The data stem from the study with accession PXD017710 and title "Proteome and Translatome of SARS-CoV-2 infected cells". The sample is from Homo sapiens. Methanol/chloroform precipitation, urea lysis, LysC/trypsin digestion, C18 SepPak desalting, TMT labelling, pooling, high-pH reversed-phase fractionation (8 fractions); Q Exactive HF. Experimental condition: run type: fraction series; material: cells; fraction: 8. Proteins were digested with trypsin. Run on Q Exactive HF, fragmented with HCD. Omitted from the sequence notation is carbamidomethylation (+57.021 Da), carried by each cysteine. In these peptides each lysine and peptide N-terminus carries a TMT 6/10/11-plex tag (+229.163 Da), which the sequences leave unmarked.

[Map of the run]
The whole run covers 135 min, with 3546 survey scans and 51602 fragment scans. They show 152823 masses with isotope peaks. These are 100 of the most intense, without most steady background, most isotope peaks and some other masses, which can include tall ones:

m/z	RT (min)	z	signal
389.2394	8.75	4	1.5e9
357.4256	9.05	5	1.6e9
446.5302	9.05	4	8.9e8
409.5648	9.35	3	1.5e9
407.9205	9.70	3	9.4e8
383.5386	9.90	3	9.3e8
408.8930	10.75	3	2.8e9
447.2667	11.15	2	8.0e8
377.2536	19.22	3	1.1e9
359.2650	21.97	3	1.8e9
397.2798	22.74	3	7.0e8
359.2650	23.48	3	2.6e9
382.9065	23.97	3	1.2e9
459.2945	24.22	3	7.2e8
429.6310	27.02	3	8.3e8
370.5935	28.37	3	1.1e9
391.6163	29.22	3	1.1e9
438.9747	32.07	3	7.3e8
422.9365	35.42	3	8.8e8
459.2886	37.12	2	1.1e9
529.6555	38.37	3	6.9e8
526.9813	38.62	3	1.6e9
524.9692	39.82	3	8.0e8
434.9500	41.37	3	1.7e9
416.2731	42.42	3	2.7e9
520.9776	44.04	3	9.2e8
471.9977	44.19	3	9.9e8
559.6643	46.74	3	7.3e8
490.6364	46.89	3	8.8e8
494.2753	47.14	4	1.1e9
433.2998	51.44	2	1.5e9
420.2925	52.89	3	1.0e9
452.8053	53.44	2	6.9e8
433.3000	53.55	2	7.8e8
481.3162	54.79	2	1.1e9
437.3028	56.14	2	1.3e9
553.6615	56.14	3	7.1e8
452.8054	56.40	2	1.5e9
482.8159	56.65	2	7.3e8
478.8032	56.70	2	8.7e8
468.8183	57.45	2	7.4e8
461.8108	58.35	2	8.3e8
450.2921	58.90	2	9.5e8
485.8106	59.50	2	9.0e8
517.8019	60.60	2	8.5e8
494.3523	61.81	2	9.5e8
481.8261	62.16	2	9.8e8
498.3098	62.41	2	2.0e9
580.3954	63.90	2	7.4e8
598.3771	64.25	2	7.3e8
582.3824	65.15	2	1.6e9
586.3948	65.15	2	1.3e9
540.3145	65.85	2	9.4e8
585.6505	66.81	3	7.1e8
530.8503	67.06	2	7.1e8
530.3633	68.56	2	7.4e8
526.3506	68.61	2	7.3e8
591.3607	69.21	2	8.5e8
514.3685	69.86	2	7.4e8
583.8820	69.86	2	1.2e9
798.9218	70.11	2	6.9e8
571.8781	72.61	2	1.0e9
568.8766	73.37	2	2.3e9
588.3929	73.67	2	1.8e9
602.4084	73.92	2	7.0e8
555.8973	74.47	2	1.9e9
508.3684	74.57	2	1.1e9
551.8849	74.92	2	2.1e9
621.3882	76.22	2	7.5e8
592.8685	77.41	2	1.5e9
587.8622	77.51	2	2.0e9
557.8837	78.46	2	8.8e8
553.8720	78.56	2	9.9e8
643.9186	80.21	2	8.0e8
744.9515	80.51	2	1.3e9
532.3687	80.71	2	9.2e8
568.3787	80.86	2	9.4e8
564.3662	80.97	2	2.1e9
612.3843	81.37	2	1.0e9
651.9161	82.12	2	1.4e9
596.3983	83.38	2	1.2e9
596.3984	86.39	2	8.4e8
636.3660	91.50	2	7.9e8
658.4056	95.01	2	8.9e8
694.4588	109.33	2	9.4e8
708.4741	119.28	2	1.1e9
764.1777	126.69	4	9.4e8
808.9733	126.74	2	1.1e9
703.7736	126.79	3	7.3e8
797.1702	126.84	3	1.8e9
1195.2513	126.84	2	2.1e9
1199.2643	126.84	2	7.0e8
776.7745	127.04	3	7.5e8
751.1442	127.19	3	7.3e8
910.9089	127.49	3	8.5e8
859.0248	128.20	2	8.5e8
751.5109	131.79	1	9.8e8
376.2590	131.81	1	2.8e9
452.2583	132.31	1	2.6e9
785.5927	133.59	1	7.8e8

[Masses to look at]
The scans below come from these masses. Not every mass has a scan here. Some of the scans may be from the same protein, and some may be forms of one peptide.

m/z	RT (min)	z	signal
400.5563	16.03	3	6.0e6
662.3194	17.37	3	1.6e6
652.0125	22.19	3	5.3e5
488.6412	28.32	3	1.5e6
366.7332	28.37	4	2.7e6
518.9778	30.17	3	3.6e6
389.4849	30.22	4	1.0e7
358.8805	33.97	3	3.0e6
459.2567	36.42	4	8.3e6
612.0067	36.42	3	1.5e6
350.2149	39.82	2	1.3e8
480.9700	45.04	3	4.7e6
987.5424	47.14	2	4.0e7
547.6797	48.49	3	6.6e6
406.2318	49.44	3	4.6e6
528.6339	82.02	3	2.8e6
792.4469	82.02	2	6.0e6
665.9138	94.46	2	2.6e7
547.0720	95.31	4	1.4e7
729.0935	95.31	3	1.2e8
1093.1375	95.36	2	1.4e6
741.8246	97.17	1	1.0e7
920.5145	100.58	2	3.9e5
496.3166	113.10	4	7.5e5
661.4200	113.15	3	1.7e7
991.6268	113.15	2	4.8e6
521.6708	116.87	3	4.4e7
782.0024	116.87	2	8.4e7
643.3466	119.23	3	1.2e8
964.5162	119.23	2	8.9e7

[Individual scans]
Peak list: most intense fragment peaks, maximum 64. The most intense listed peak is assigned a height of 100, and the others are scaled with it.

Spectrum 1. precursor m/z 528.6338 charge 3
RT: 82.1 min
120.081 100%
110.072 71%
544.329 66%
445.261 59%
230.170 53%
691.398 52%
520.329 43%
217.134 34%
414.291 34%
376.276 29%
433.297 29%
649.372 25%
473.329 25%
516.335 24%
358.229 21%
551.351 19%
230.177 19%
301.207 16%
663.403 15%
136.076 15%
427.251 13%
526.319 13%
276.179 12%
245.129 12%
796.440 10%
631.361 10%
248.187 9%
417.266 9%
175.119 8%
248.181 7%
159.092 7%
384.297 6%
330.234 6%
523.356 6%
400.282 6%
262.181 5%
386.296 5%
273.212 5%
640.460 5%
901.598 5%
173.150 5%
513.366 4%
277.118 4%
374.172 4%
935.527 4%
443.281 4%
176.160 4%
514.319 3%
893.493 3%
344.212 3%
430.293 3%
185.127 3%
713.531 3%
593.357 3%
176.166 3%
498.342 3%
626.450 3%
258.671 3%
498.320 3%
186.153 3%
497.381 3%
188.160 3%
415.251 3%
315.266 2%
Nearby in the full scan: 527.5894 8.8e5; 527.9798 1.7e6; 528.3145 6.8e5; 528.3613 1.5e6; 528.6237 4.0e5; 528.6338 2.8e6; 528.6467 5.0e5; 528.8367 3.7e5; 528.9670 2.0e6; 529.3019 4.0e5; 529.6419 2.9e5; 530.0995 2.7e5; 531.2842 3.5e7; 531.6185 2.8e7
Annotation:
- 120.081: imm F
- 217.134: int. FP-CO
- 230.170: cleaved tag
- 245.129: int. FP
- 277.118: int. FE
- 330.234: a1
- 358.229: b1
- 374.172: int. PFE
- 376.276: y1
- 417.266: a2
- 427.251: b2-H2O
- 433.297: y2
- 445.261: b2
- 516.335: a3
- 520.329: y3
- 526.319: b3-H2O
- 544.329: b3
- 631.361: y4-H2O
- 649.372: y4
- 663.403: a4
- 691.398: b4
- 796.440: y5
- 893.493: y6
- 935.527: b6
Proposed peptide: QSVFPFESGK
Confidence: very high

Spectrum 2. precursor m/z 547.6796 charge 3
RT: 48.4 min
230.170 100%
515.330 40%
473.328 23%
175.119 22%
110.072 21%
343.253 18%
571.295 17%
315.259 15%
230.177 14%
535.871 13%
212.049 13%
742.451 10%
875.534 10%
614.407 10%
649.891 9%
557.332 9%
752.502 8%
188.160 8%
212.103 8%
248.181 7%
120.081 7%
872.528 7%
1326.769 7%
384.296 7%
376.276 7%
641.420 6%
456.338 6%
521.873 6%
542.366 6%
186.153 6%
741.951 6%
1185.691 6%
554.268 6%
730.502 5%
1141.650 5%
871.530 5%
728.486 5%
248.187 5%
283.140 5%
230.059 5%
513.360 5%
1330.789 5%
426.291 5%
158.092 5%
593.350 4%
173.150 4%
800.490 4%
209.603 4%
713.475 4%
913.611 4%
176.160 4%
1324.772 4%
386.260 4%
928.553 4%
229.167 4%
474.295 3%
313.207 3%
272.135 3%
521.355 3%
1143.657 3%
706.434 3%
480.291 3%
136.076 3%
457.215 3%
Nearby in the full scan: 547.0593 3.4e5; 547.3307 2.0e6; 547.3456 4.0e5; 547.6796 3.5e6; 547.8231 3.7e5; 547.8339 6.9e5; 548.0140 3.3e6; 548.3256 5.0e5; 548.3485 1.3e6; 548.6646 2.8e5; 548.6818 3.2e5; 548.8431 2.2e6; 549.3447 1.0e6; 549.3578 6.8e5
Annotation:
- 158.092: y1-NH3
- 175.119: y1
- 230.170: cleaved tag
- 272.135: y2-NH3
- 283.140: int. PNA
- 315.259: a1
- 343.253: b1
- 456.338: b2
- 457.215: y4-NH3
- 513.360: b3
- 535.871: b6++
- 554.268: y5-NH3
- 571.295: y5
- 593.350: y9++
- 614.407: b4
- 641.420: b8++
- 649.891: y10++
- 713.475: b5
- 928.553: y6
- 1185.691: y9
Proposed peptide: ILGTVKPNANR
Confidence: very high

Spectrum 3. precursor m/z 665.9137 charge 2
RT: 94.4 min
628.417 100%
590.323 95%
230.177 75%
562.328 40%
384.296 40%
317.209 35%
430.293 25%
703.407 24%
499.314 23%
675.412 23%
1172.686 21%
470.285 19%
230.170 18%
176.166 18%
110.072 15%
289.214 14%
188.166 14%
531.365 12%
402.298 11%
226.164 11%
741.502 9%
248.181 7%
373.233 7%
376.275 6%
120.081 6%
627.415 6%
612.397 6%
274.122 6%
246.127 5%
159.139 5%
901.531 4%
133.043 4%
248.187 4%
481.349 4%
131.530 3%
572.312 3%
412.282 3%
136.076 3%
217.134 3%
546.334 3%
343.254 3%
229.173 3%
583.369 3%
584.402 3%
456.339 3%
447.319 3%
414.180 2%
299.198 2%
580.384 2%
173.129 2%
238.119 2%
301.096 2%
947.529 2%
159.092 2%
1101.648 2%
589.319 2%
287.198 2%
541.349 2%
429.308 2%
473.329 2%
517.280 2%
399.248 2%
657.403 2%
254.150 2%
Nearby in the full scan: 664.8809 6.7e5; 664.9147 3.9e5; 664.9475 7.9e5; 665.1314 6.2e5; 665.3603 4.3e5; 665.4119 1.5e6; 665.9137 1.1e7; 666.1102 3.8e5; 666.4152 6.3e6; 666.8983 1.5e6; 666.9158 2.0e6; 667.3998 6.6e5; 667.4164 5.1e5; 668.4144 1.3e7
Annotation: -
Proposed peptide: unidentified

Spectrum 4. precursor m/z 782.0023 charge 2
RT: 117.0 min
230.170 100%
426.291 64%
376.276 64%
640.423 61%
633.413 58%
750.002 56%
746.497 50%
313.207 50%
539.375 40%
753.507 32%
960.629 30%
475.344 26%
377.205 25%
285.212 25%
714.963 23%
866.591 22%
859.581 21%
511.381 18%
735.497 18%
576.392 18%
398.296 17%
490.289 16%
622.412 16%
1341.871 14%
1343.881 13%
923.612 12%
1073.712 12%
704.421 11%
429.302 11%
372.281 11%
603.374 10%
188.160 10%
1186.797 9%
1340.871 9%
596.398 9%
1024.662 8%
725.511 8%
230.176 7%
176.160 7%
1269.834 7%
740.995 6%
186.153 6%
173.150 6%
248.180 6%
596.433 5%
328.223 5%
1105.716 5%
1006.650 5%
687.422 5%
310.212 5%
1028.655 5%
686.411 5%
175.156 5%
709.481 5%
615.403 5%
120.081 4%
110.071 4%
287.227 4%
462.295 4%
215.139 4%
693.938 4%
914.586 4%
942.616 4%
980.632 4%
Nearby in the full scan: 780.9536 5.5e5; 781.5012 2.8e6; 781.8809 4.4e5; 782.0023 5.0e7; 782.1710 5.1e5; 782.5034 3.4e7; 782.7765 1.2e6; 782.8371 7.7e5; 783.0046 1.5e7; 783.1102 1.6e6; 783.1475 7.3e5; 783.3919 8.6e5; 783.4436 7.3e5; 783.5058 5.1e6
Annotation:
- 230.170: cleaved tag
- 310.212: int. LIT-H2O
- 328.223: int. LIT
- 376.276: y1
- 377.205: b1
- 426.291: b2-CH4SO
- 462.295: a2
- 475.344: y2
- 490.289: b2
- 539.375: b3-CH4SO
- 576.392: y3
- 603.374: b3
- 615.403: y4-H2O
- 633.413: y4
- 640.423: b4-CH4SO
- 686.411: b4-H2O
- 704.421: b4
- 746.497: y5
- 750.002: parent-CH4SO++
- 753.507: b5-CH4SO
- 859.581: y6
- 866.591: b6-CH4SO
- 923.612: b7-CH4SO
- 942.616: y7-H2O
- 960.629: y7
- 1024.662: b8-CH4SO
- 1073.712: y8
- 1186.797: y9
Proposed peptide: M[+15.9949]LITILGTVK
Confidence: very high

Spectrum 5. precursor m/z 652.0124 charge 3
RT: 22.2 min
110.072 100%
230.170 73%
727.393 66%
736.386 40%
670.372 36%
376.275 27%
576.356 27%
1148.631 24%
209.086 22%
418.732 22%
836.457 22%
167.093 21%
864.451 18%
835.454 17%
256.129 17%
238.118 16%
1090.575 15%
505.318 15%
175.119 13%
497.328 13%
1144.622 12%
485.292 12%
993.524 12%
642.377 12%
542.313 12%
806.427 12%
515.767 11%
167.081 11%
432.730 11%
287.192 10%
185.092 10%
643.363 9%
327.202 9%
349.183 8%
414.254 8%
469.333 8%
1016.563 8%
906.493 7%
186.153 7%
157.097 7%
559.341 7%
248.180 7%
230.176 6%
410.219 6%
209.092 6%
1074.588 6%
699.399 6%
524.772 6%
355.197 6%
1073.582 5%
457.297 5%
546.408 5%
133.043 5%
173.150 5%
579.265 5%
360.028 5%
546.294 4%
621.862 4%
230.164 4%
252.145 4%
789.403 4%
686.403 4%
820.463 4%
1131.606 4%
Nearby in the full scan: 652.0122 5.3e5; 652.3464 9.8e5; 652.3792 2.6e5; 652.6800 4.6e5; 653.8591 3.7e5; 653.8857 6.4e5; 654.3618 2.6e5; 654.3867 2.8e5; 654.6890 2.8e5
Annotation: -
Proposed peptide: none found

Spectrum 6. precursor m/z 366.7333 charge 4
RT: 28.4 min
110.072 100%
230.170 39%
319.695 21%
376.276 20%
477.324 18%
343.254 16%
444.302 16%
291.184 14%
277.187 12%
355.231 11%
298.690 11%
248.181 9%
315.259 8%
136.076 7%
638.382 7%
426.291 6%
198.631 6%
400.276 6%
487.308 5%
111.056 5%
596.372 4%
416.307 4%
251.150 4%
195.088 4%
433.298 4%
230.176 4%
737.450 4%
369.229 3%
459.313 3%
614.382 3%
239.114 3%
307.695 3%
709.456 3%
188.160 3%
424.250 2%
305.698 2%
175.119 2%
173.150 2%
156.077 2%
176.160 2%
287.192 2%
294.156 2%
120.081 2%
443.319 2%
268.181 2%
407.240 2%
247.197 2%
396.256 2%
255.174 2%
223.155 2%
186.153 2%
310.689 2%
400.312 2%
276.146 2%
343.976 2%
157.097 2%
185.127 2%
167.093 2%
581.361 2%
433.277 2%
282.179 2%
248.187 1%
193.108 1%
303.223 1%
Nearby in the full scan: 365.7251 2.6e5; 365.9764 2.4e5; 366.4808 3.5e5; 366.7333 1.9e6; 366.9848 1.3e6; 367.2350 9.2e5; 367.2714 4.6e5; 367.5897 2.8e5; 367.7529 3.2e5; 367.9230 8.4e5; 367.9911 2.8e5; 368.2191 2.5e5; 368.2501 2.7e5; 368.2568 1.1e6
Annotation:
- 110.072: imm H
- 157.097: int. GV
- 167.093: int. HG-CO
- 195.088: int. HG
- 223.155: int. LH-CO
- 230.170: cleaved tag
- 239.114: int. TH
- 251.150: int. LH
- 282.179: b3-H2O++
- 291.184: b3++
- 294.156: int. HGV
- 298.690: y3-H2O++
- 307.695: y3++
- 310.689: b4-H2O++
- 315.259: a1
- 319.695: b4++
- 343.254: b1
- 355.231: y4-H2O++
- 369.229: b5++
- 376.276: y1
- 407.240: int. HGVL
- 416.307: a2
- 426.291: b2-H2O
- 433.277: y6-H2O++
- 444.302: b2
- 459.313: y2-H2O
- 477.324: y2
- 581.361: b3
- 596.372: y3-H2O
- 614.382: y3
- 638.382: b4
- 709.456: y4-H2O
- 737.450: b5
Proposed peptide: LTHGVLHTK
Confidence: very high

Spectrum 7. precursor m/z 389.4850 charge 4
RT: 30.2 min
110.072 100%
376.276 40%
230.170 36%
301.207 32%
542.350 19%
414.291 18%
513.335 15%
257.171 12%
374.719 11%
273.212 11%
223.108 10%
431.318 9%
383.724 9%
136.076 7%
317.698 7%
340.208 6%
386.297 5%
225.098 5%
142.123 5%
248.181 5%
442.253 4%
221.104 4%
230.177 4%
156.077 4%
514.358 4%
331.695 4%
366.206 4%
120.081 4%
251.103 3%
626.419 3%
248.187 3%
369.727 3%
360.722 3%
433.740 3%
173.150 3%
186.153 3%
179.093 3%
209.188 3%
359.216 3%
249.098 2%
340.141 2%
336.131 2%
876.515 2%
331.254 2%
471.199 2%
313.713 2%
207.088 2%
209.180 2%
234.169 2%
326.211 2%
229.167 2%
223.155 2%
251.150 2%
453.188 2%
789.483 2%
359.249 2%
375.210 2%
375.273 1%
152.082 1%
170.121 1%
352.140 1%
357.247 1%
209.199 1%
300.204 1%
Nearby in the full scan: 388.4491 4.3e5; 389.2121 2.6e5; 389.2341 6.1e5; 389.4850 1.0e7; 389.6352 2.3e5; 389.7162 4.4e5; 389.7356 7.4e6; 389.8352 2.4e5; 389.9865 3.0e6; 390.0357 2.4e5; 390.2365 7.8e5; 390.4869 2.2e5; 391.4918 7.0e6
Annotation:
- 110.072: imm H
- 136.076: imm Y
- 207.088: int. HS-H2O
- 223.108: int. SY-CO
- 223.155: int. LH-CO
- 225.098: int. HS
- 230.170: cleaved tag
- 251.103: int. SY
- 251.150: int. LH
- 257.171: y2++
- 273.212: a1
- 301.207: b1
- 313.713: y3++
- 331.695: b4-NH3++
- 340.208: b4++
- 359.249: y1-NH3
- 374.719: b5-H2O++
- 375.210: b5-NH3++
- 376.276: y1
- 383.724: b5++
- 386.297: a2
- 414.291: b2
- 513.335: y2
- 514.358: a3
- 542.350: b3
- 626.419: y3
- 789.483: y4
- 876.515: y5
Proposed peptide: ALQHSYLHK
Confidence: very high

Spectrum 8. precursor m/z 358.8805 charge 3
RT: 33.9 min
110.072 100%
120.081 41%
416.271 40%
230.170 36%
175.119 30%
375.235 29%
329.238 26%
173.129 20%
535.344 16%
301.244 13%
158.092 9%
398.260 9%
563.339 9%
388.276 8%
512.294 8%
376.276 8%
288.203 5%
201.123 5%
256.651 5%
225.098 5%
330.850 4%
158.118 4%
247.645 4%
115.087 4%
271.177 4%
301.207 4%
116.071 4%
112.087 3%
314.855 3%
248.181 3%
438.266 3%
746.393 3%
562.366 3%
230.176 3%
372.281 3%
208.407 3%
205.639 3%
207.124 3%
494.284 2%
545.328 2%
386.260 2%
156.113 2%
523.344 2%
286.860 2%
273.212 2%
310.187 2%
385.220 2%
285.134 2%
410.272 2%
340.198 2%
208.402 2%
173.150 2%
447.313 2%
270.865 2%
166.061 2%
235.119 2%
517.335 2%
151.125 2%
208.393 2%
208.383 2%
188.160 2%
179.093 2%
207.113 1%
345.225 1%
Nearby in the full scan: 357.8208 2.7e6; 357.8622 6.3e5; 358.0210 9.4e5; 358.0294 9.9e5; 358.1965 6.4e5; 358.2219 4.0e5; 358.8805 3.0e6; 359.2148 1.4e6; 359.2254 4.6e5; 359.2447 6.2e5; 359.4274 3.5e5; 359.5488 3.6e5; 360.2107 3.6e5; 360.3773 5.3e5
Annotation:
- 110.072: imm H
- 112.087: imm R-NH3
- 120.081: imm F
- 158.092: y1-NH3
- 173.129: int. SL-CO
- 175.119: y1
- 201.123: int. SL
- 225.098: int. HS
- 230.170: cleaved tag
- 247.645: y4-H2O++
- 256.651: y4++
- 271.177: y2-NH3
- 285.134: int. FH
- 288.203: y2
- 301.244: a1
- 329.238: b1
- 375.235: y3
- 388.276: a2
- 398.260: b2-H2O
- 416.271: b2
- 494.284: y4-H2O
- 512.294: y4
- 535.344: a3
- 545.328: b3-H2O
- 563.339: b3
- 746.393: y6
Proposed peptide: VSFHSLR
Confidence: very high

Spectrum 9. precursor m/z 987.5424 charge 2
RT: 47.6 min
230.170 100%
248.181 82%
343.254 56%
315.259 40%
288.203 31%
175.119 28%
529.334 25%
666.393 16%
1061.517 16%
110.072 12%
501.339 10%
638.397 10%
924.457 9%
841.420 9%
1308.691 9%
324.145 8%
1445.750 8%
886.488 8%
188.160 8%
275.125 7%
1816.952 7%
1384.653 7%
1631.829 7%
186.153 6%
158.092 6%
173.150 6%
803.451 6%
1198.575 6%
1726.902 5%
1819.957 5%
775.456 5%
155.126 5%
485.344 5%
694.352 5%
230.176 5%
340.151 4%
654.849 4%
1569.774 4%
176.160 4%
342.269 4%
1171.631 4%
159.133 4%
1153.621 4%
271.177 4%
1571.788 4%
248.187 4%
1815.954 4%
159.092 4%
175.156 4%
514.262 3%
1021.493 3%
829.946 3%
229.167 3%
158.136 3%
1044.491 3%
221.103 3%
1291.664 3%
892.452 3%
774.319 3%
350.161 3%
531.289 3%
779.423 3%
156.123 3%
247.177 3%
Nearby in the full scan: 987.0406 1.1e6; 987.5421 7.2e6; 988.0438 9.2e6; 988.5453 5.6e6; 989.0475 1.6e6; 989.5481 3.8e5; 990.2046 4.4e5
Annotation: -
Proposed peptide: unidentified

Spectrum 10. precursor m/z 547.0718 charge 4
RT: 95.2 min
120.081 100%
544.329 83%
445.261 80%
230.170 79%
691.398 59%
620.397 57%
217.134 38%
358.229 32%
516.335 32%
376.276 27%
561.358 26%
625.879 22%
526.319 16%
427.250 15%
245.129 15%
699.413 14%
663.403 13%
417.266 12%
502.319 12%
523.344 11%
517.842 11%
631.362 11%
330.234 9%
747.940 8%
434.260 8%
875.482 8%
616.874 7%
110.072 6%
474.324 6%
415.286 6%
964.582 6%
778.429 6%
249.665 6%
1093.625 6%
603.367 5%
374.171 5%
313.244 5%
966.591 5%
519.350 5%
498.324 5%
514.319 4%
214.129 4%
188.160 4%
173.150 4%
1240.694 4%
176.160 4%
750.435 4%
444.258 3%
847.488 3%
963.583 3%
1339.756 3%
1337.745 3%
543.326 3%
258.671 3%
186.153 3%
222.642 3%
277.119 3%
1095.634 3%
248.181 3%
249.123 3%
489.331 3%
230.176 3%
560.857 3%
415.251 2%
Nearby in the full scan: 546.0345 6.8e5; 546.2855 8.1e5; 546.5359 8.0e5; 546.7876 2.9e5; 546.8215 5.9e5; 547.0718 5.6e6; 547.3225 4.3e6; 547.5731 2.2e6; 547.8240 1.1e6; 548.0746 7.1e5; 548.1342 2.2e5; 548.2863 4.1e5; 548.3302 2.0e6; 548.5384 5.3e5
Against scan 1, the neutral mass is about 601.38 Da heavier. The peaks in common include that scan's b1, b2, b3, b4 and y1.
Annotation:
- 120.081: imm F
- 217.134: int. FP-CO
- 230.170: cleaved tag
- 245.129: int. FP
- 249.123: int. FE-CO
- 277.119: int. FE
- 330.234: a1
- 358.229: b1
- 374.171: int. PFE
- 376.276: y1
- 415.286: int. GK
- 417.266: a2
- 427.250: b2-H2O
- 445.261: b2
- 489.331: y4++
- 502.319: int. SGK
- 516.335: a3
- 517.842: y5++
- 523.344: y2
- 526.319: b3-H2O
- 544.329: b3
- 561.358: y6++
- 603.367: y3-NH3
- 616.874: y7-H2O++
- 620.397: y3
- 625.879: y7++
- 631.362: int. ESGK
- 663.403: a4
- 691.398: b4
- 699.413: y8++
- 747.940: y9++
- 875.482: int. PFESGK
Proposed peptide: QSVFPFESGKPFK
Confidence: very high

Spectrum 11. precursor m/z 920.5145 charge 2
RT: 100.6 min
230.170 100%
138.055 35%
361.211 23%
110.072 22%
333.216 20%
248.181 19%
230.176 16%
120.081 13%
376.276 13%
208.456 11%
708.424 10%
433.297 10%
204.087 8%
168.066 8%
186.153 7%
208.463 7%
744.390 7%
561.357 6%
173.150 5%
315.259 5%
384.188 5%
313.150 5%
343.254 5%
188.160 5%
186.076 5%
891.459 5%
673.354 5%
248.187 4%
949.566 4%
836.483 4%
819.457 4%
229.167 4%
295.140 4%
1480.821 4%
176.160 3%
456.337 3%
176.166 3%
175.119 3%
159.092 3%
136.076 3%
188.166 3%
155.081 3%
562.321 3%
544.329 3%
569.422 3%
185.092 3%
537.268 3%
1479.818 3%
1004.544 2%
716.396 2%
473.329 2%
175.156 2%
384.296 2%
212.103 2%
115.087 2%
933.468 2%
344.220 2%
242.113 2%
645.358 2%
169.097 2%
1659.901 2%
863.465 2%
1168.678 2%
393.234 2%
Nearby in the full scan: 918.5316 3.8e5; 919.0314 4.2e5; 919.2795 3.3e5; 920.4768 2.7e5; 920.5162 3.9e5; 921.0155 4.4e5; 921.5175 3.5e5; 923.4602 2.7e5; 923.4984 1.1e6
Annotation:
- 120.081: imm F
- 230.170: cleaved tag
- 295.140: int. PSQ-H2O
- 313.150: int. PSQ
- 333.216: a1
- 361.211: b1
- 376.276: y1
- 384.188: int. PSQA
- 433.297: y2
- 544.329: y3-NH3
- 561.357: y3
- 645.358: a4
- 673.354: b4
- 708.424: y4
- 716.396: a5
- 744.390: b5
- 819.457: y5-NH3
- 836.483: y5
- 863.465: a6
- 891.459: b6
- 949.566: y6
- 1004.544: b7
- 1479.818: y11
- 1480.821: y11 13C
Proposed peptide: MPSQAFLQFQGK
Confidence: very high

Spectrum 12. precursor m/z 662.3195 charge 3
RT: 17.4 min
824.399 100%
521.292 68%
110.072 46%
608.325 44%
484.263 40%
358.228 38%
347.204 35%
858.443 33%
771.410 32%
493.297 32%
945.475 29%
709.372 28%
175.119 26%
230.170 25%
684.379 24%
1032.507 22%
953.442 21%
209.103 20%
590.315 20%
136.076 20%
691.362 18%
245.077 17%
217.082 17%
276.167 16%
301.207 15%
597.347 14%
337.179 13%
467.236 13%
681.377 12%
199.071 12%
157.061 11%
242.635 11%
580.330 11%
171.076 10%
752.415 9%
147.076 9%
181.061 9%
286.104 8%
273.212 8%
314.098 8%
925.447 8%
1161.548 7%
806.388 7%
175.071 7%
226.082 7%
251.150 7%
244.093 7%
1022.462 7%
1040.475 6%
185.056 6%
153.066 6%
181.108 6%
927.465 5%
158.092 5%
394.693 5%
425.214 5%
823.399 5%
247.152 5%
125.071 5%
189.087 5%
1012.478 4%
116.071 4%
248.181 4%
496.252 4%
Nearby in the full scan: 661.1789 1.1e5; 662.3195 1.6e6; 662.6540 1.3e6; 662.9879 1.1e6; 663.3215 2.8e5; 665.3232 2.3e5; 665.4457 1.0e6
Annotation:
- 110.072: imm H
- 136.076: imm Y
- 147.076: int. SS-CO
- 157.061: int. SS-H2O
- 158.092: y1-NH3
- 171.076: int. ST-H2O
- 175.071: int. SS
- 175.119: y1
- 181.108: int. HA-CO
- 189.087: int. ST
- 199.071: int. TD-H2O
- 209.103: int. HA
- 217.082: int. TD
- 230.170: cleaved tag
- 242.635: y4++
- 245.077: int. DE
- 251.150: int. LH
- 273.212: a1
- 276.167: y2
- 301.207: b1
- 347.204: y3
- 358.228: b2
- 425.214: int. SSLH
- 467.236: y4-NH3
- 484.263: y4
- 493.297: a3
- 521.292: b3
- 580.330: a4
- 590.315: b4-H2O
- 597.347: y5
- 608.325: b4
- 681.377: a5
- 684.379: y6
- 691.362: b5-H2O
- 709.372: b5
- 771.410: y7
- 806.388: b6-H2O
- 824.399: b6
- 858.443: y8
- 925.447: a7
- 927.465: y9-H2O
- 945.475: y9
- 953.442: b7
- 1012.478: a8
- 1022.462: b8-H2O
- 1032.507: y10
- 1040.475: b8
- 1161.548: y11
Proposed peptide: AGYSTDESSSSSLHATR
Confidence: very high

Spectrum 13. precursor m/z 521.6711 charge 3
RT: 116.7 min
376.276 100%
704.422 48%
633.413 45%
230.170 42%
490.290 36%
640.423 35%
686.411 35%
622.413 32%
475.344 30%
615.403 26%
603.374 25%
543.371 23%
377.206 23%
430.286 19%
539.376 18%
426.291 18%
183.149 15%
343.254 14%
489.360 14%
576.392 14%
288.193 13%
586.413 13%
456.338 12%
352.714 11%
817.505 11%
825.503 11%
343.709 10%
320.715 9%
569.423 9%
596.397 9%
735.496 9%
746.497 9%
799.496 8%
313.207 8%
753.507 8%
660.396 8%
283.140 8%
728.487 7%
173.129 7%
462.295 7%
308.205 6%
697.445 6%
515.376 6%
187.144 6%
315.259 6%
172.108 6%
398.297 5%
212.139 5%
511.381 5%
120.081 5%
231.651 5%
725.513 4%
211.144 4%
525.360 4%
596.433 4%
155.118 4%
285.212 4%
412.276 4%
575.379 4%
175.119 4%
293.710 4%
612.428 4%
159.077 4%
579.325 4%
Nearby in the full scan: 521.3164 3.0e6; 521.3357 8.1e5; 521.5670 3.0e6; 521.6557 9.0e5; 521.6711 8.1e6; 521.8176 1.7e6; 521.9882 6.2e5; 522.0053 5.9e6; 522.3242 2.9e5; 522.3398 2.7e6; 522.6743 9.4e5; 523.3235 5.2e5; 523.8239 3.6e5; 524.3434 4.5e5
The same neutral mass as scan 4, in a different charge state and at about the same time. The peaks in common include scan 4's b2, b3, b4, y1, y2, y3, y4 and y5.
Annotation:
- 159.077: int. GT
- 230.170: cleaved tag
- 308.205: y4-H2O++
- 376.276: y1
- 377.206: b1
- 426.291: b2-CH4SO
- 462.295: a2
- 475.344: y2
- 490.290: b2
- 539.376: b3-CH4SO
- 575.379: a3
- 576.392: y3
- 603.374: b3
- 615.403: y4-H2O
- 633.413: y4
- 640.423: b4-CH4SO
- 686.411: b4-H2O
- 704.422: b4
- 728.487: y5-H2O
- 746.497: y5
- 753.507: b5-CH4SO
- 799.496: b5-H2O
- 817.505: b5
Proposed peptide: M[+15.9949]LITILGTVK
Confidence: very high

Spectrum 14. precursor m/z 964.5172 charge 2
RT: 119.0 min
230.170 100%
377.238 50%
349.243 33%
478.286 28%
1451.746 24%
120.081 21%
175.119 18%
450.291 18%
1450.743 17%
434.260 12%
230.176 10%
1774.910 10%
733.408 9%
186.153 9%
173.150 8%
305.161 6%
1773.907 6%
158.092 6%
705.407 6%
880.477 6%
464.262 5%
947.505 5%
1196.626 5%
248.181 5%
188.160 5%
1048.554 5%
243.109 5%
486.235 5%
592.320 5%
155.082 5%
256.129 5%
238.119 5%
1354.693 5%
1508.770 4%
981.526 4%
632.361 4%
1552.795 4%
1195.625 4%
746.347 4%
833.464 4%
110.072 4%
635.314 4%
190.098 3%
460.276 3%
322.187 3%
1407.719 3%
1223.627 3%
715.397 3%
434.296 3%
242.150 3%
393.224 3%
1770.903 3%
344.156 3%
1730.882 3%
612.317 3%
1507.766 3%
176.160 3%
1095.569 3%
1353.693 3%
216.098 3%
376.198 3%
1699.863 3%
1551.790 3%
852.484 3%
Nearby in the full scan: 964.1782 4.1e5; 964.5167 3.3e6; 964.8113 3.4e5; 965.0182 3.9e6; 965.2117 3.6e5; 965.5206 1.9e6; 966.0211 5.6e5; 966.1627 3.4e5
Annotation:
- 120.081: imm F
- 155.082: int. PG
- 158.092: y1-NH3
- 175.119: y1
- 216.098: int. TN
- 230.170: cleaved tag
- 238.119: int. TPG-H2O
- 242.150: int. QI
- 243.109: int. NQ
- 256.129: int. TPG
- 305.161: y2-NH3
- 322.187: y2
- 344.156: int. TNQ
- 349.243: a1
- 376.198: y3-NH3
- 377.238: b1
- 393.224: y3
- 450.291: a2
- 460.276: b2-H2O
- 464.262: y4
- 478.286: b2
- 592.320: y5
- 632.361: b4
- 705.407: y6
- 715.397: b5-H2O
- 733.408: b5
- 833.464: y7
- 852.484: a6
- 880.477: b6
- 947.505: y8
- 981.526: b7
- 1048.554: y9
- 1095.569: b8
- 1195.625: y10
- 1196.626: y10 13C
- 1223.627: b9
- 1353.693: y12
- 1354.693: y12 13C
- 1450.743: y13
- 1451.746: y13 13C
- 1551.790: y14
- 1552.795: y14 13C
Proposed peptide: FTPGTFTNQIQAAFR
Confidence: very high

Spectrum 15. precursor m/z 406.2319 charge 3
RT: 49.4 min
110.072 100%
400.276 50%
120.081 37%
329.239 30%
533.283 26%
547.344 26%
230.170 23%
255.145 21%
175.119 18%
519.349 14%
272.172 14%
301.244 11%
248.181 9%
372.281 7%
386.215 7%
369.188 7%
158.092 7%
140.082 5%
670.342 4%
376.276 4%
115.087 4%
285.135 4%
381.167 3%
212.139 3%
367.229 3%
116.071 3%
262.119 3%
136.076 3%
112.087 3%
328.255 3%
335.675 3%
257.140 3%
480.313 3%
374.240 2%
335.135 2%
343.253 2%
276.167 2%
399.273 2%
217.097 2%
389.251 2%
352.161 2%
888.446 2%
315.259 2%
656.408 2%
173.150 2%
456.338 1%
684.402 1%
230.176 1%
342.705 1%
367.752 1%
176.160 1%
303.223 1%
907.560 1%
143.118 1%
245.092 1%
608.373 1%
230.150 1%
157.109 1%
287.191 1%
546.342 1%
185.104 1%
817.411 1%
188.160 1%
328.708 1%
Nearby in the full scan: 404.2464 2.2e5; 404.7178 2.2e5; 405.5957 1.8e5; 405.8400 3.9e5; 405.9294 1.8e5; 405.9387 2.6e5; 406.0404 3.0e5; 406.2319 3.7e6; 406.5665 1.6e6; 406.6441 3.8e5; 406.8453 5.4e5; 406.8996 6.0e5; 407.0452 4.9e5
Annotation:
- 110.072: imm H
- 112.087: imm R-NH3
- 120.081: imm F
- 157.109: y1-H2O
- 158.092: y1-NH3
- 175.119: y1
- 230.170: cleaved tag
- 255.145: y2-NH3
- 257.140: int. FH-CO
- 262.119: int. FN
- 272.172: y2
- 285.135: int. FH
- 301.244: a1
- 329.239: b1
- 335.675: y5++
- 342.705: b4++
- 369.188: y3-NH3
- 372.281: a2
- 386.215: y3
- 400.276: b2
- 519.349: a3
- 533.283: y4
- 547.344: b3
- 656.408: a4
- 670.342: y5
- 684.402: b4
- 817.411: y6
- 888.446: y7
Proposed peptide: VAFHFNPR
Confidence: very high

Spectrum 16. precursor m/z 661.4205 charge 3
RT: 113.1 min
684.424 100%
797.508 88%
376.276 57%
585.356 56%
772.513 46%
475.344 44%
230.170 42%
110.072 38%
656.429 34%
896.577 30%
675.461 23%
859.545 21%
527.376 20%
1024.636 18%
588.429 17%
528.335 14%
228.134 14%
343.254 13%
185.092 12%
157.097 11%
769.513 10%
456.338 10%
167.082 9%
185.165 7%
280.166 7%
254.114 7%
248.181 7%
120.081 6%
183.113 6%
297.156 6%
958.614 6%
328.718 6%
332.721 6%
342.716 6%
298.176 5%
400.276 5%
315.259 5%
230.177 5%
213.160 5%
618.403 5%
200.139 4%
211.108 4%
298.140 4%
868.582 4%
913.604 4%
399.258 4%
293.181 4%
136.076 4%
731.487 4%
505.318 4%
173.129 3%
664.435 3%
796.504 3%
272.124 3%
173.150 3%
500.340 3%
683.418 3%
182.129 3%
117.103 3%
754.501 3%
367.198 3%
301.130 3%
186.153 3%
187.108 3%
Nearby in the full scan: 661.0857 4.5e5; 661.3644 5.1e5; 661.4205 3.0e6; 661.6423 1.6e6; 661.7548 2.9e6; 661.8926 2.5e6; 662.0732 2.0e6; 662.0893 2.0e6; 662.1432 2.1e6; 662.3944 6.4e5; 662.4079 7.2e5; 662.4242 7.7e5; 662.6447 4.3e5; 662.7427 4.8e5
Annotation:
- 157.097: int. GV
- 167.082: int. SP-H2O
- 185.092: int. SP
- 185.165: int. VL-CO
- 187.108: int. VS
- 200.139: int. VQ-CO
- 213.160: int. VL
- 228.134: int. VQ
- 230.170: cleaved tag
- 254.114: int. SPS-H2O
- 272.124: int. SPS
- 280.166: int. PSL-H2O
- 298.176: int. PSL
- 315.259: a1
- 343.254: b1
- 376.276: y1
- 400.276: b2
- 475.344: y2
- 500.340: a3
- 528.335: b3
- 585.356: b4
- 588.429: y3
- 656.429: a5
- 675.461: y4
- 684.424: b5
- 754.501: y5-H2O
- 769.513: a6
- 772.513: y5
- 797.508: b6
- 859.545: y6
- 868.582: a7
- 896.577: b7
- 958.614: y7
- 1024.636: b8
Proposed peptide: LGQGVLVQVSPSLVK
Confidence: very high

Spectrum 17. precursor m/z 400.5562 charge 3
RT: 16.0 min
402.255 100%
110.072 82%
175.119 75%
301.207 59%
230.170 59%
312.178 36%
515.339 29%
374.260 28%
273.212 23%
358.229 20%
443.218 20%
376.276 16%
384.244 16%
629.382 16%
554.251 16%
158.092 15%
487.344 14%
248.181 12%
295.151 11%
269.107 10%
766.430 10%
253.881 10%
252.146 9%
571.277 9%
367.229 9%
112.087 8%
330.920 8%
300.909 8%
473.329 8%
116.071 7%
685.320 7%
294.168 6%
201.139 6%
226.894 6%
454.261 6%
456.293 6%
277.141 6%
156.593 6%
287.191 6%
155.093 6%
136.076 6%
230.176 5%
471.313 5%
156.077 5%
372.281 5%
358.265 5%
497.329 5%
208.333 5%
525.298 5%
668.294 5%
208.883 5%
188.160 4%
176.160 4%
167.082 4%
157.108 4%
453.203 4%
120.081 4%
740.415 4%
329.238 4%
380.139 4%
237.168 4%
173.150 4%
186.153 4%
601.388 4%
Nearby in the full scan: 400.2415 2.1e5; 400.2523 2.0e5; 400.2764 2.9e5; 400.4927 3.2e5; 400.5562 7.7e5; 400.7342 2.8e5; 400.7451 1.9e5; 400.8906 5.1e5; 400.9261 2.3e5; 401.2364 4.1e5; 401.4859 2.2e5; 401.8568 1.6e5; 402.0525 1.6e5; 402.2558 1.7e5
Annotation:
- 110.072: imm H
- 112.087: imm R-NH3
- 156.593: y2++
- 157.108: y1-H2O
- 158.092: y1-NH3
- 175.119: y1
- 230.170: cleaved tag
- 269.107: int. MH
- 273.212: a1
- 294.168: y2-H2O
- 295.151: y2-NH3
- 301.207: b1
- 312.178: y2
- 374.260: a2
- 384.244: b2-H2O
- 402.255: b2
- 443.218: y3
- 487.344: a3
- 497.329: b3-H2O
- 515.339: b3
- 554.251: y4-NH3
- 571.277: y4
- 601.388: a4
- 629.382: b4
- 668.294: y5-NH3
- 685.320: y5
- 740.415: b5-NH3
Proposed peptide: ATLNQMHR
Confidence: very high

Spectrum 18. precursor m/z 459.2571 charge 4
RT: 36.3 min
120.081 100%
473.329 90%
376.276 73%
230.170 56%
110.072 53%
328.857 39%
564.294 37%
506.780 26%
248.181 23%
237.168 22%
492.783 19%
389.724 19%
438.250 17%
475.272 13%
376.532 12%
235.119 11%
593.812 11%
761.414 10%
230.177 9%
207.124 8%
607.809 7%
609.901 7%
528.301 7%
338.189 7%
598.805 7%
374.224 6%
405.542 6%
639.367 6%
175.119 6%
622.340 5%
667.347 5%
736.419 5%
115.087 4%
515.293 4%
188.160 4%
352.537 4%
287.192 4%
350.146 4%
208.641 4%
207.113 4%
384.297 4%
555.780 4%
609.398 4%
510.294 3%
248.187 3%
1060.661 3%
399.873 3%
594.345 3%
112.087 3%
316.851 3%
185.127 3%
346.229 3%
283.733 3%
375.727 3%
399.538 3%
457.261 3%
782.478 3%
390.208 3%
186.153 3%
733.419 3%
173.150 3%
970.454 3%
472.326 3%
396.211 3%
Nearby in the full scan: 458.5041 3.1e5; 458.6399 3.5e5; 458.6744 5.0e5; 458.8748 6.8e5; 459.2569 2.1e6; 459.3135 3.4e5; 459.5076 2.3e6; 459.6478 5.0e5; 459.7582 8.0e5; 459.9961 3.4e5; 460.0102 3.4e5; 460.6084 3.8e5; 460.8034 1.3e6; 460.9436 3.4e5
Annotation:
- 110.072: imm H
- 112.087: imm R-NH3
- 120.081: imm F
- 207.124: int. PH-CO
- 230.170: cleaved tag
- 235.119: int. PH
- 237.168: y2++
- 287.192: b1
- 338.189: b7+++
- 346.229: a2
- 350.146: int. PHD
- 374.224: b2
- 376.276: y1
- 376.532: b8+++
- 389.724: b5++
- 405.542: b9+++
- 438.250: b6++
- 457.261: b3-H2O
- 473.329: y2
- 475.272: b3
- 506.780: b7++
- 555.780: b8-NH3++
- 564.294: b8++
- 594.345: a4
- 598.805: b9-H2O++
- 607.809: b9++
- 622.340: b4
- 761.414: b5-NH3
Proposed peptide: GSTFRPHDSFPK
Confidence: very high

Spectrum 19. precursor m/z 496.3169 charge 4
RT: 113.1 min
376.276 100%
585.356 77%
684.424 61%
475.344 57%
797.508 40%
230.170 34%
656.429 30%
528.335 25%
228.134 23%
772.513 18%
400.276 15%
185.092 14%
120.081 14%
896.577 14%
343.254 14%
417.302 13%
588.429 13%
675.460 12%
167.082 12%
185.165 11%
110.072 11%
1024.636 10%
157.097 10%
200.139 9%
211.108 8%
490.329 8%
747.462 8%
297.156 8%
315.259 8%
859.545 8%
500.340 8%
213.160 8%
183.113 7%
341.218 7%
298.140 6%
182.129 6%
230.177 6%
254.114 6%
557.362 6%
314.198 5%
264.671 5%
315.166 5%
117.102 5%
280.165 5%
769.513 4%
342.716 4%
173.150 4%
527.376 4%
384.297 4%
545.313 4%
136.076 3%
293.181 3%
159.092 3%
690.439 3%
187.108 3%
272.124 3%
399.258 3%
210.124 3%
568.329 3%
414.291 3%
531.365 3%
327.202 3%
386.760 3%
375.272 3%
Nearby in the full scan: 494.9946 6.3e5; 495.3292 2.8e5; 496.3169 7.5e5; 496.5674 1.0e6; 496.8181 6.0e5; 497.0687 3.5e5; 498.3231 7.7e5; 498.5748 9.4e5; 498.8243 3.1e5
The same neutral mass as scan 16, in a different charge state and at about the same time. Shared peaks include that scan's b7, b8, y1, y2, y3, y4, y5 and y6.
Annotation:
- 157.097: int. GV
- 167.082: int. SP-H2O
- 185.092: int. SP
- 185.165: int. VL-CO
- 187.108: int. VS
- 200.139: int. VQ-CO
- 213.160: int. VL
- 228.134: int. VQ
- 230.170: cleaved tag
- 254.114: int. SPS-H2O
- 272.124: int. SPS
- 297.156: int. QVS-H2O
- 315.166: int. QVS
- 315.259: a1
- 327.202: int. VQV
- 341.218: int. LVQ
- 343.254: b1
- 376.276: y1
- 386.760: y5++
- 400.276: b2
- 475.344: y2
- 500.340: a3
- 528.335: b3
- 557.362: a4
- 568.329: b4-NH3
- 585.356: b4
- 588.429: y3
- 656.429: a5
- 675.460: y4
- 684.424: b5
- 690.439: y11-H2O++
- 769.513: a6
- 772.513: y5
- 797.508: b6
- 859.545: y6
- 896.577: b7
- 1024.636: b8
Proposed peptide: LGQGVLVQVSPSLVK
Confidence: very high

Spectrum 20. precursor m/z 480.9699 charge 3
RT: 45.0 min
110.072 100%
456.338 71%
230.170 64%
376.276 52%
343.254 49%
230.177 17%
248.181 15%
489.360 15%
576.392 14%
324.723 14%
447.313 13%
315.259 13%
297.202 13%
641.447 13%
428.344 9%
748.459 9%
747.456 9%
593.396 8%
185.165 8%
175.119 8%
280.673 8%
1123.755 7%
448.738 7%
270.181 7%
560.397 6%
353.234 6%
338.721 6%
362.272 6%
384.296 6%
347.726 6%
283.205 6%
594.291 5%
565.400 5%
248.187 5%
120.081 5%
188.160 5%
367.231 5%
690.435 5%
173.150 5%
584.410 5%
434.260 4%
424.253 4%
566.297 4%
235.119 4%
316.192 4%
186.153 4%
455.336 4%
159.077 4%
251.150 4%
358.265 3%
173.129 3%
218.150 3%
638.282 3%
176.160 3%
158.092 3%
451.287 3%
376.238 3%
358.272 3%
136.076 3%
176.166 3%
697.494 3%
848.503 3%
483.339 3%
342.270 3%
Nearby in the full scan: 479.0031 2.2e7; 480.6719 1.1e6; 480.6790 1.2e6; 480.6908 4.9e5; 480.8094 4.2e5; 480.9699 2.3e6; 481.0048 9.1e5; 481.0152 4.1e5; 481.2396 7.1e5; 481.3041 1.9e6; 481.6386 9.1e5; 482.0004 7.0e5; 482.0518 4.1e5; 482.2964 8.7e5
Annotation:
- 110.072: imm H
- 159.077: int. TG
- 230.170: cleaved tag
- 251.150: int. LH
- 297.202: b3++
- 315.259: a1
- 338.721: b4-H2O++
- 343.254: b1
- 347.726: b4++
- 358.265: y1-H2O
- 367.231: b5-H2O++
- 376.238: b5++
- 376.276: y1
- 424.253: b6-H2O++
- 428.344: a2
- 456.338: b2
- 489.360: y2
- 565.400: a3
- 576.392: y3
- 593.396: b3
- 690.435: y4
- 747.456: y5
- 848.503: y6
Proposed peptide: LLHTGNSLK
Confidence: low
Alternatives: LLHTGNSIK (low)
I/L variants: identical fragment masses.

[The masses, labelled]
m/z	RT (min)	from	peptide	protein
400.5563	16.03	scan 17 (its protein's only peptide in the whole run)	ATLNQMHR	MRPS12 (rests on one peptide)
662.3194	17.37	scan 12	AGYSTDESSSSSLHATR	FXR2
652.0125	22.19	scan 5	unlabelled	-
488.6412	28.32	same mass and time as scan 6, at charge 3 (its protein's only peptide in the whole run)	LTHGVLHTK	PLD3 (rests on one peptide)
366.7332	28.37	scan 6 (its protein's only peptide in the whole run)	LTHGVLHTK	PLD3 (rests on one peptide)
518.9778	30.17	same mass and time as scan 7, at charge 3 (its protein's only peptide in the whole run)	ALQHSYLHK	CDK4 (rests on one peptide)
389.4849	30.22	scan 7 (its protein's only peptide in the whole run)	ALQHSYLHK	CDK4 (rests on one peptide)
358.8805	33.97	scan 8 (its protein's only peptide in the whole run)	VSFHSLR	FAT1 (rests on one peptide)
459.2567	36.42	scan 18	GSTFRPHDSFPK	NHSL3
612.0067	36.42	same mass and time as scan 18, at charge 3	GSTFRPHDSFPK	NHSL3
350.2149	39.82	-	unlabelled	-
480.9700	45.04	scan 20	LLHTGNSLK (I or L uncertain)	RALGAPA1 (or a close relative)
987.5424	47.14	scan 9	unlabelled	-
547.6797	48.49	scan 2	ILGTVKPNANR	LGALS3
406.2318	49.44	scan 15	VAFHFNPR	LGALS3 (or a close relative)
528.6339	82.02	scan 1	QSVFPFESGK	LGALS3
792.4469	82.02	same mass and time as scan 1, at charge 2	QSVFPFESGK	LGALS3
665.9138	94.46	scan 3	unlabelled	-
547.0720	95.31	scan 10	QSVFPFESGKPFK	LGALS3
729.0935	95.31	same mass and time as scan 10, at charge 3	QSVFPFESGKPFK	LGALS3
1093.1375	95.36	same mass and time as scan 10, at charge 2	QSVFPFESGKPFK	LGALS3
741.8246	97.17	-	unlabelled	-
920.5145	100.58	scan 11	MPSQAFLQFQGK	RALGAPA1
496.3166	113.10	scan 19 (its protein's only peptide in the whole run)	LGQGVLVQVSPSLVK	EXOSC2 (rests on one peptide)
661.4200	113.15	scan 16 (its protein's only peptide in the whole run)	LGQGVLVQVSPSLVK	EXOSC2 (rests on one peptide)
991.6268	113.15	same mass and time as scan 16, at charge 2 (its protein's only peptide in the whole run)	LGQGVLVQVSPSLVK	EXOSC2 (rests on one peptide)
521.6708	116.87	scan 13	M[+15.9949]LITILGTVK	LGALS3
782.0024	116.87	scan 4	M[+15.9949]LITILGTVK	LGALS3
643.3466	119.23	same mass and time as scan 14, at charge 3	FTPGTFTNQIQAAFR	RPSA
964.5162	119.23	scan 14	FTPGTFTNQIQAAFR	RPSA

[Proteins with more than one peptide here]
- Scans 1, 2, 4, 10, 13 and 15: 5 peptides of Galectin-3 (LGALS3, P17931). These scans cover residues 130-144, 155-162 and 187-199 of its 250 residues. 1 of the peptides could also come from a close relative.
- Scans 11 and 20: 2 peptides of Ral GTPase-activating protein subunit alpha-1 (RALGAPA1, Q6GYQ0). These scans cover residues 115-123 and 596-607 of its 2036 residues. 1 of the peptides could also come from a close relative.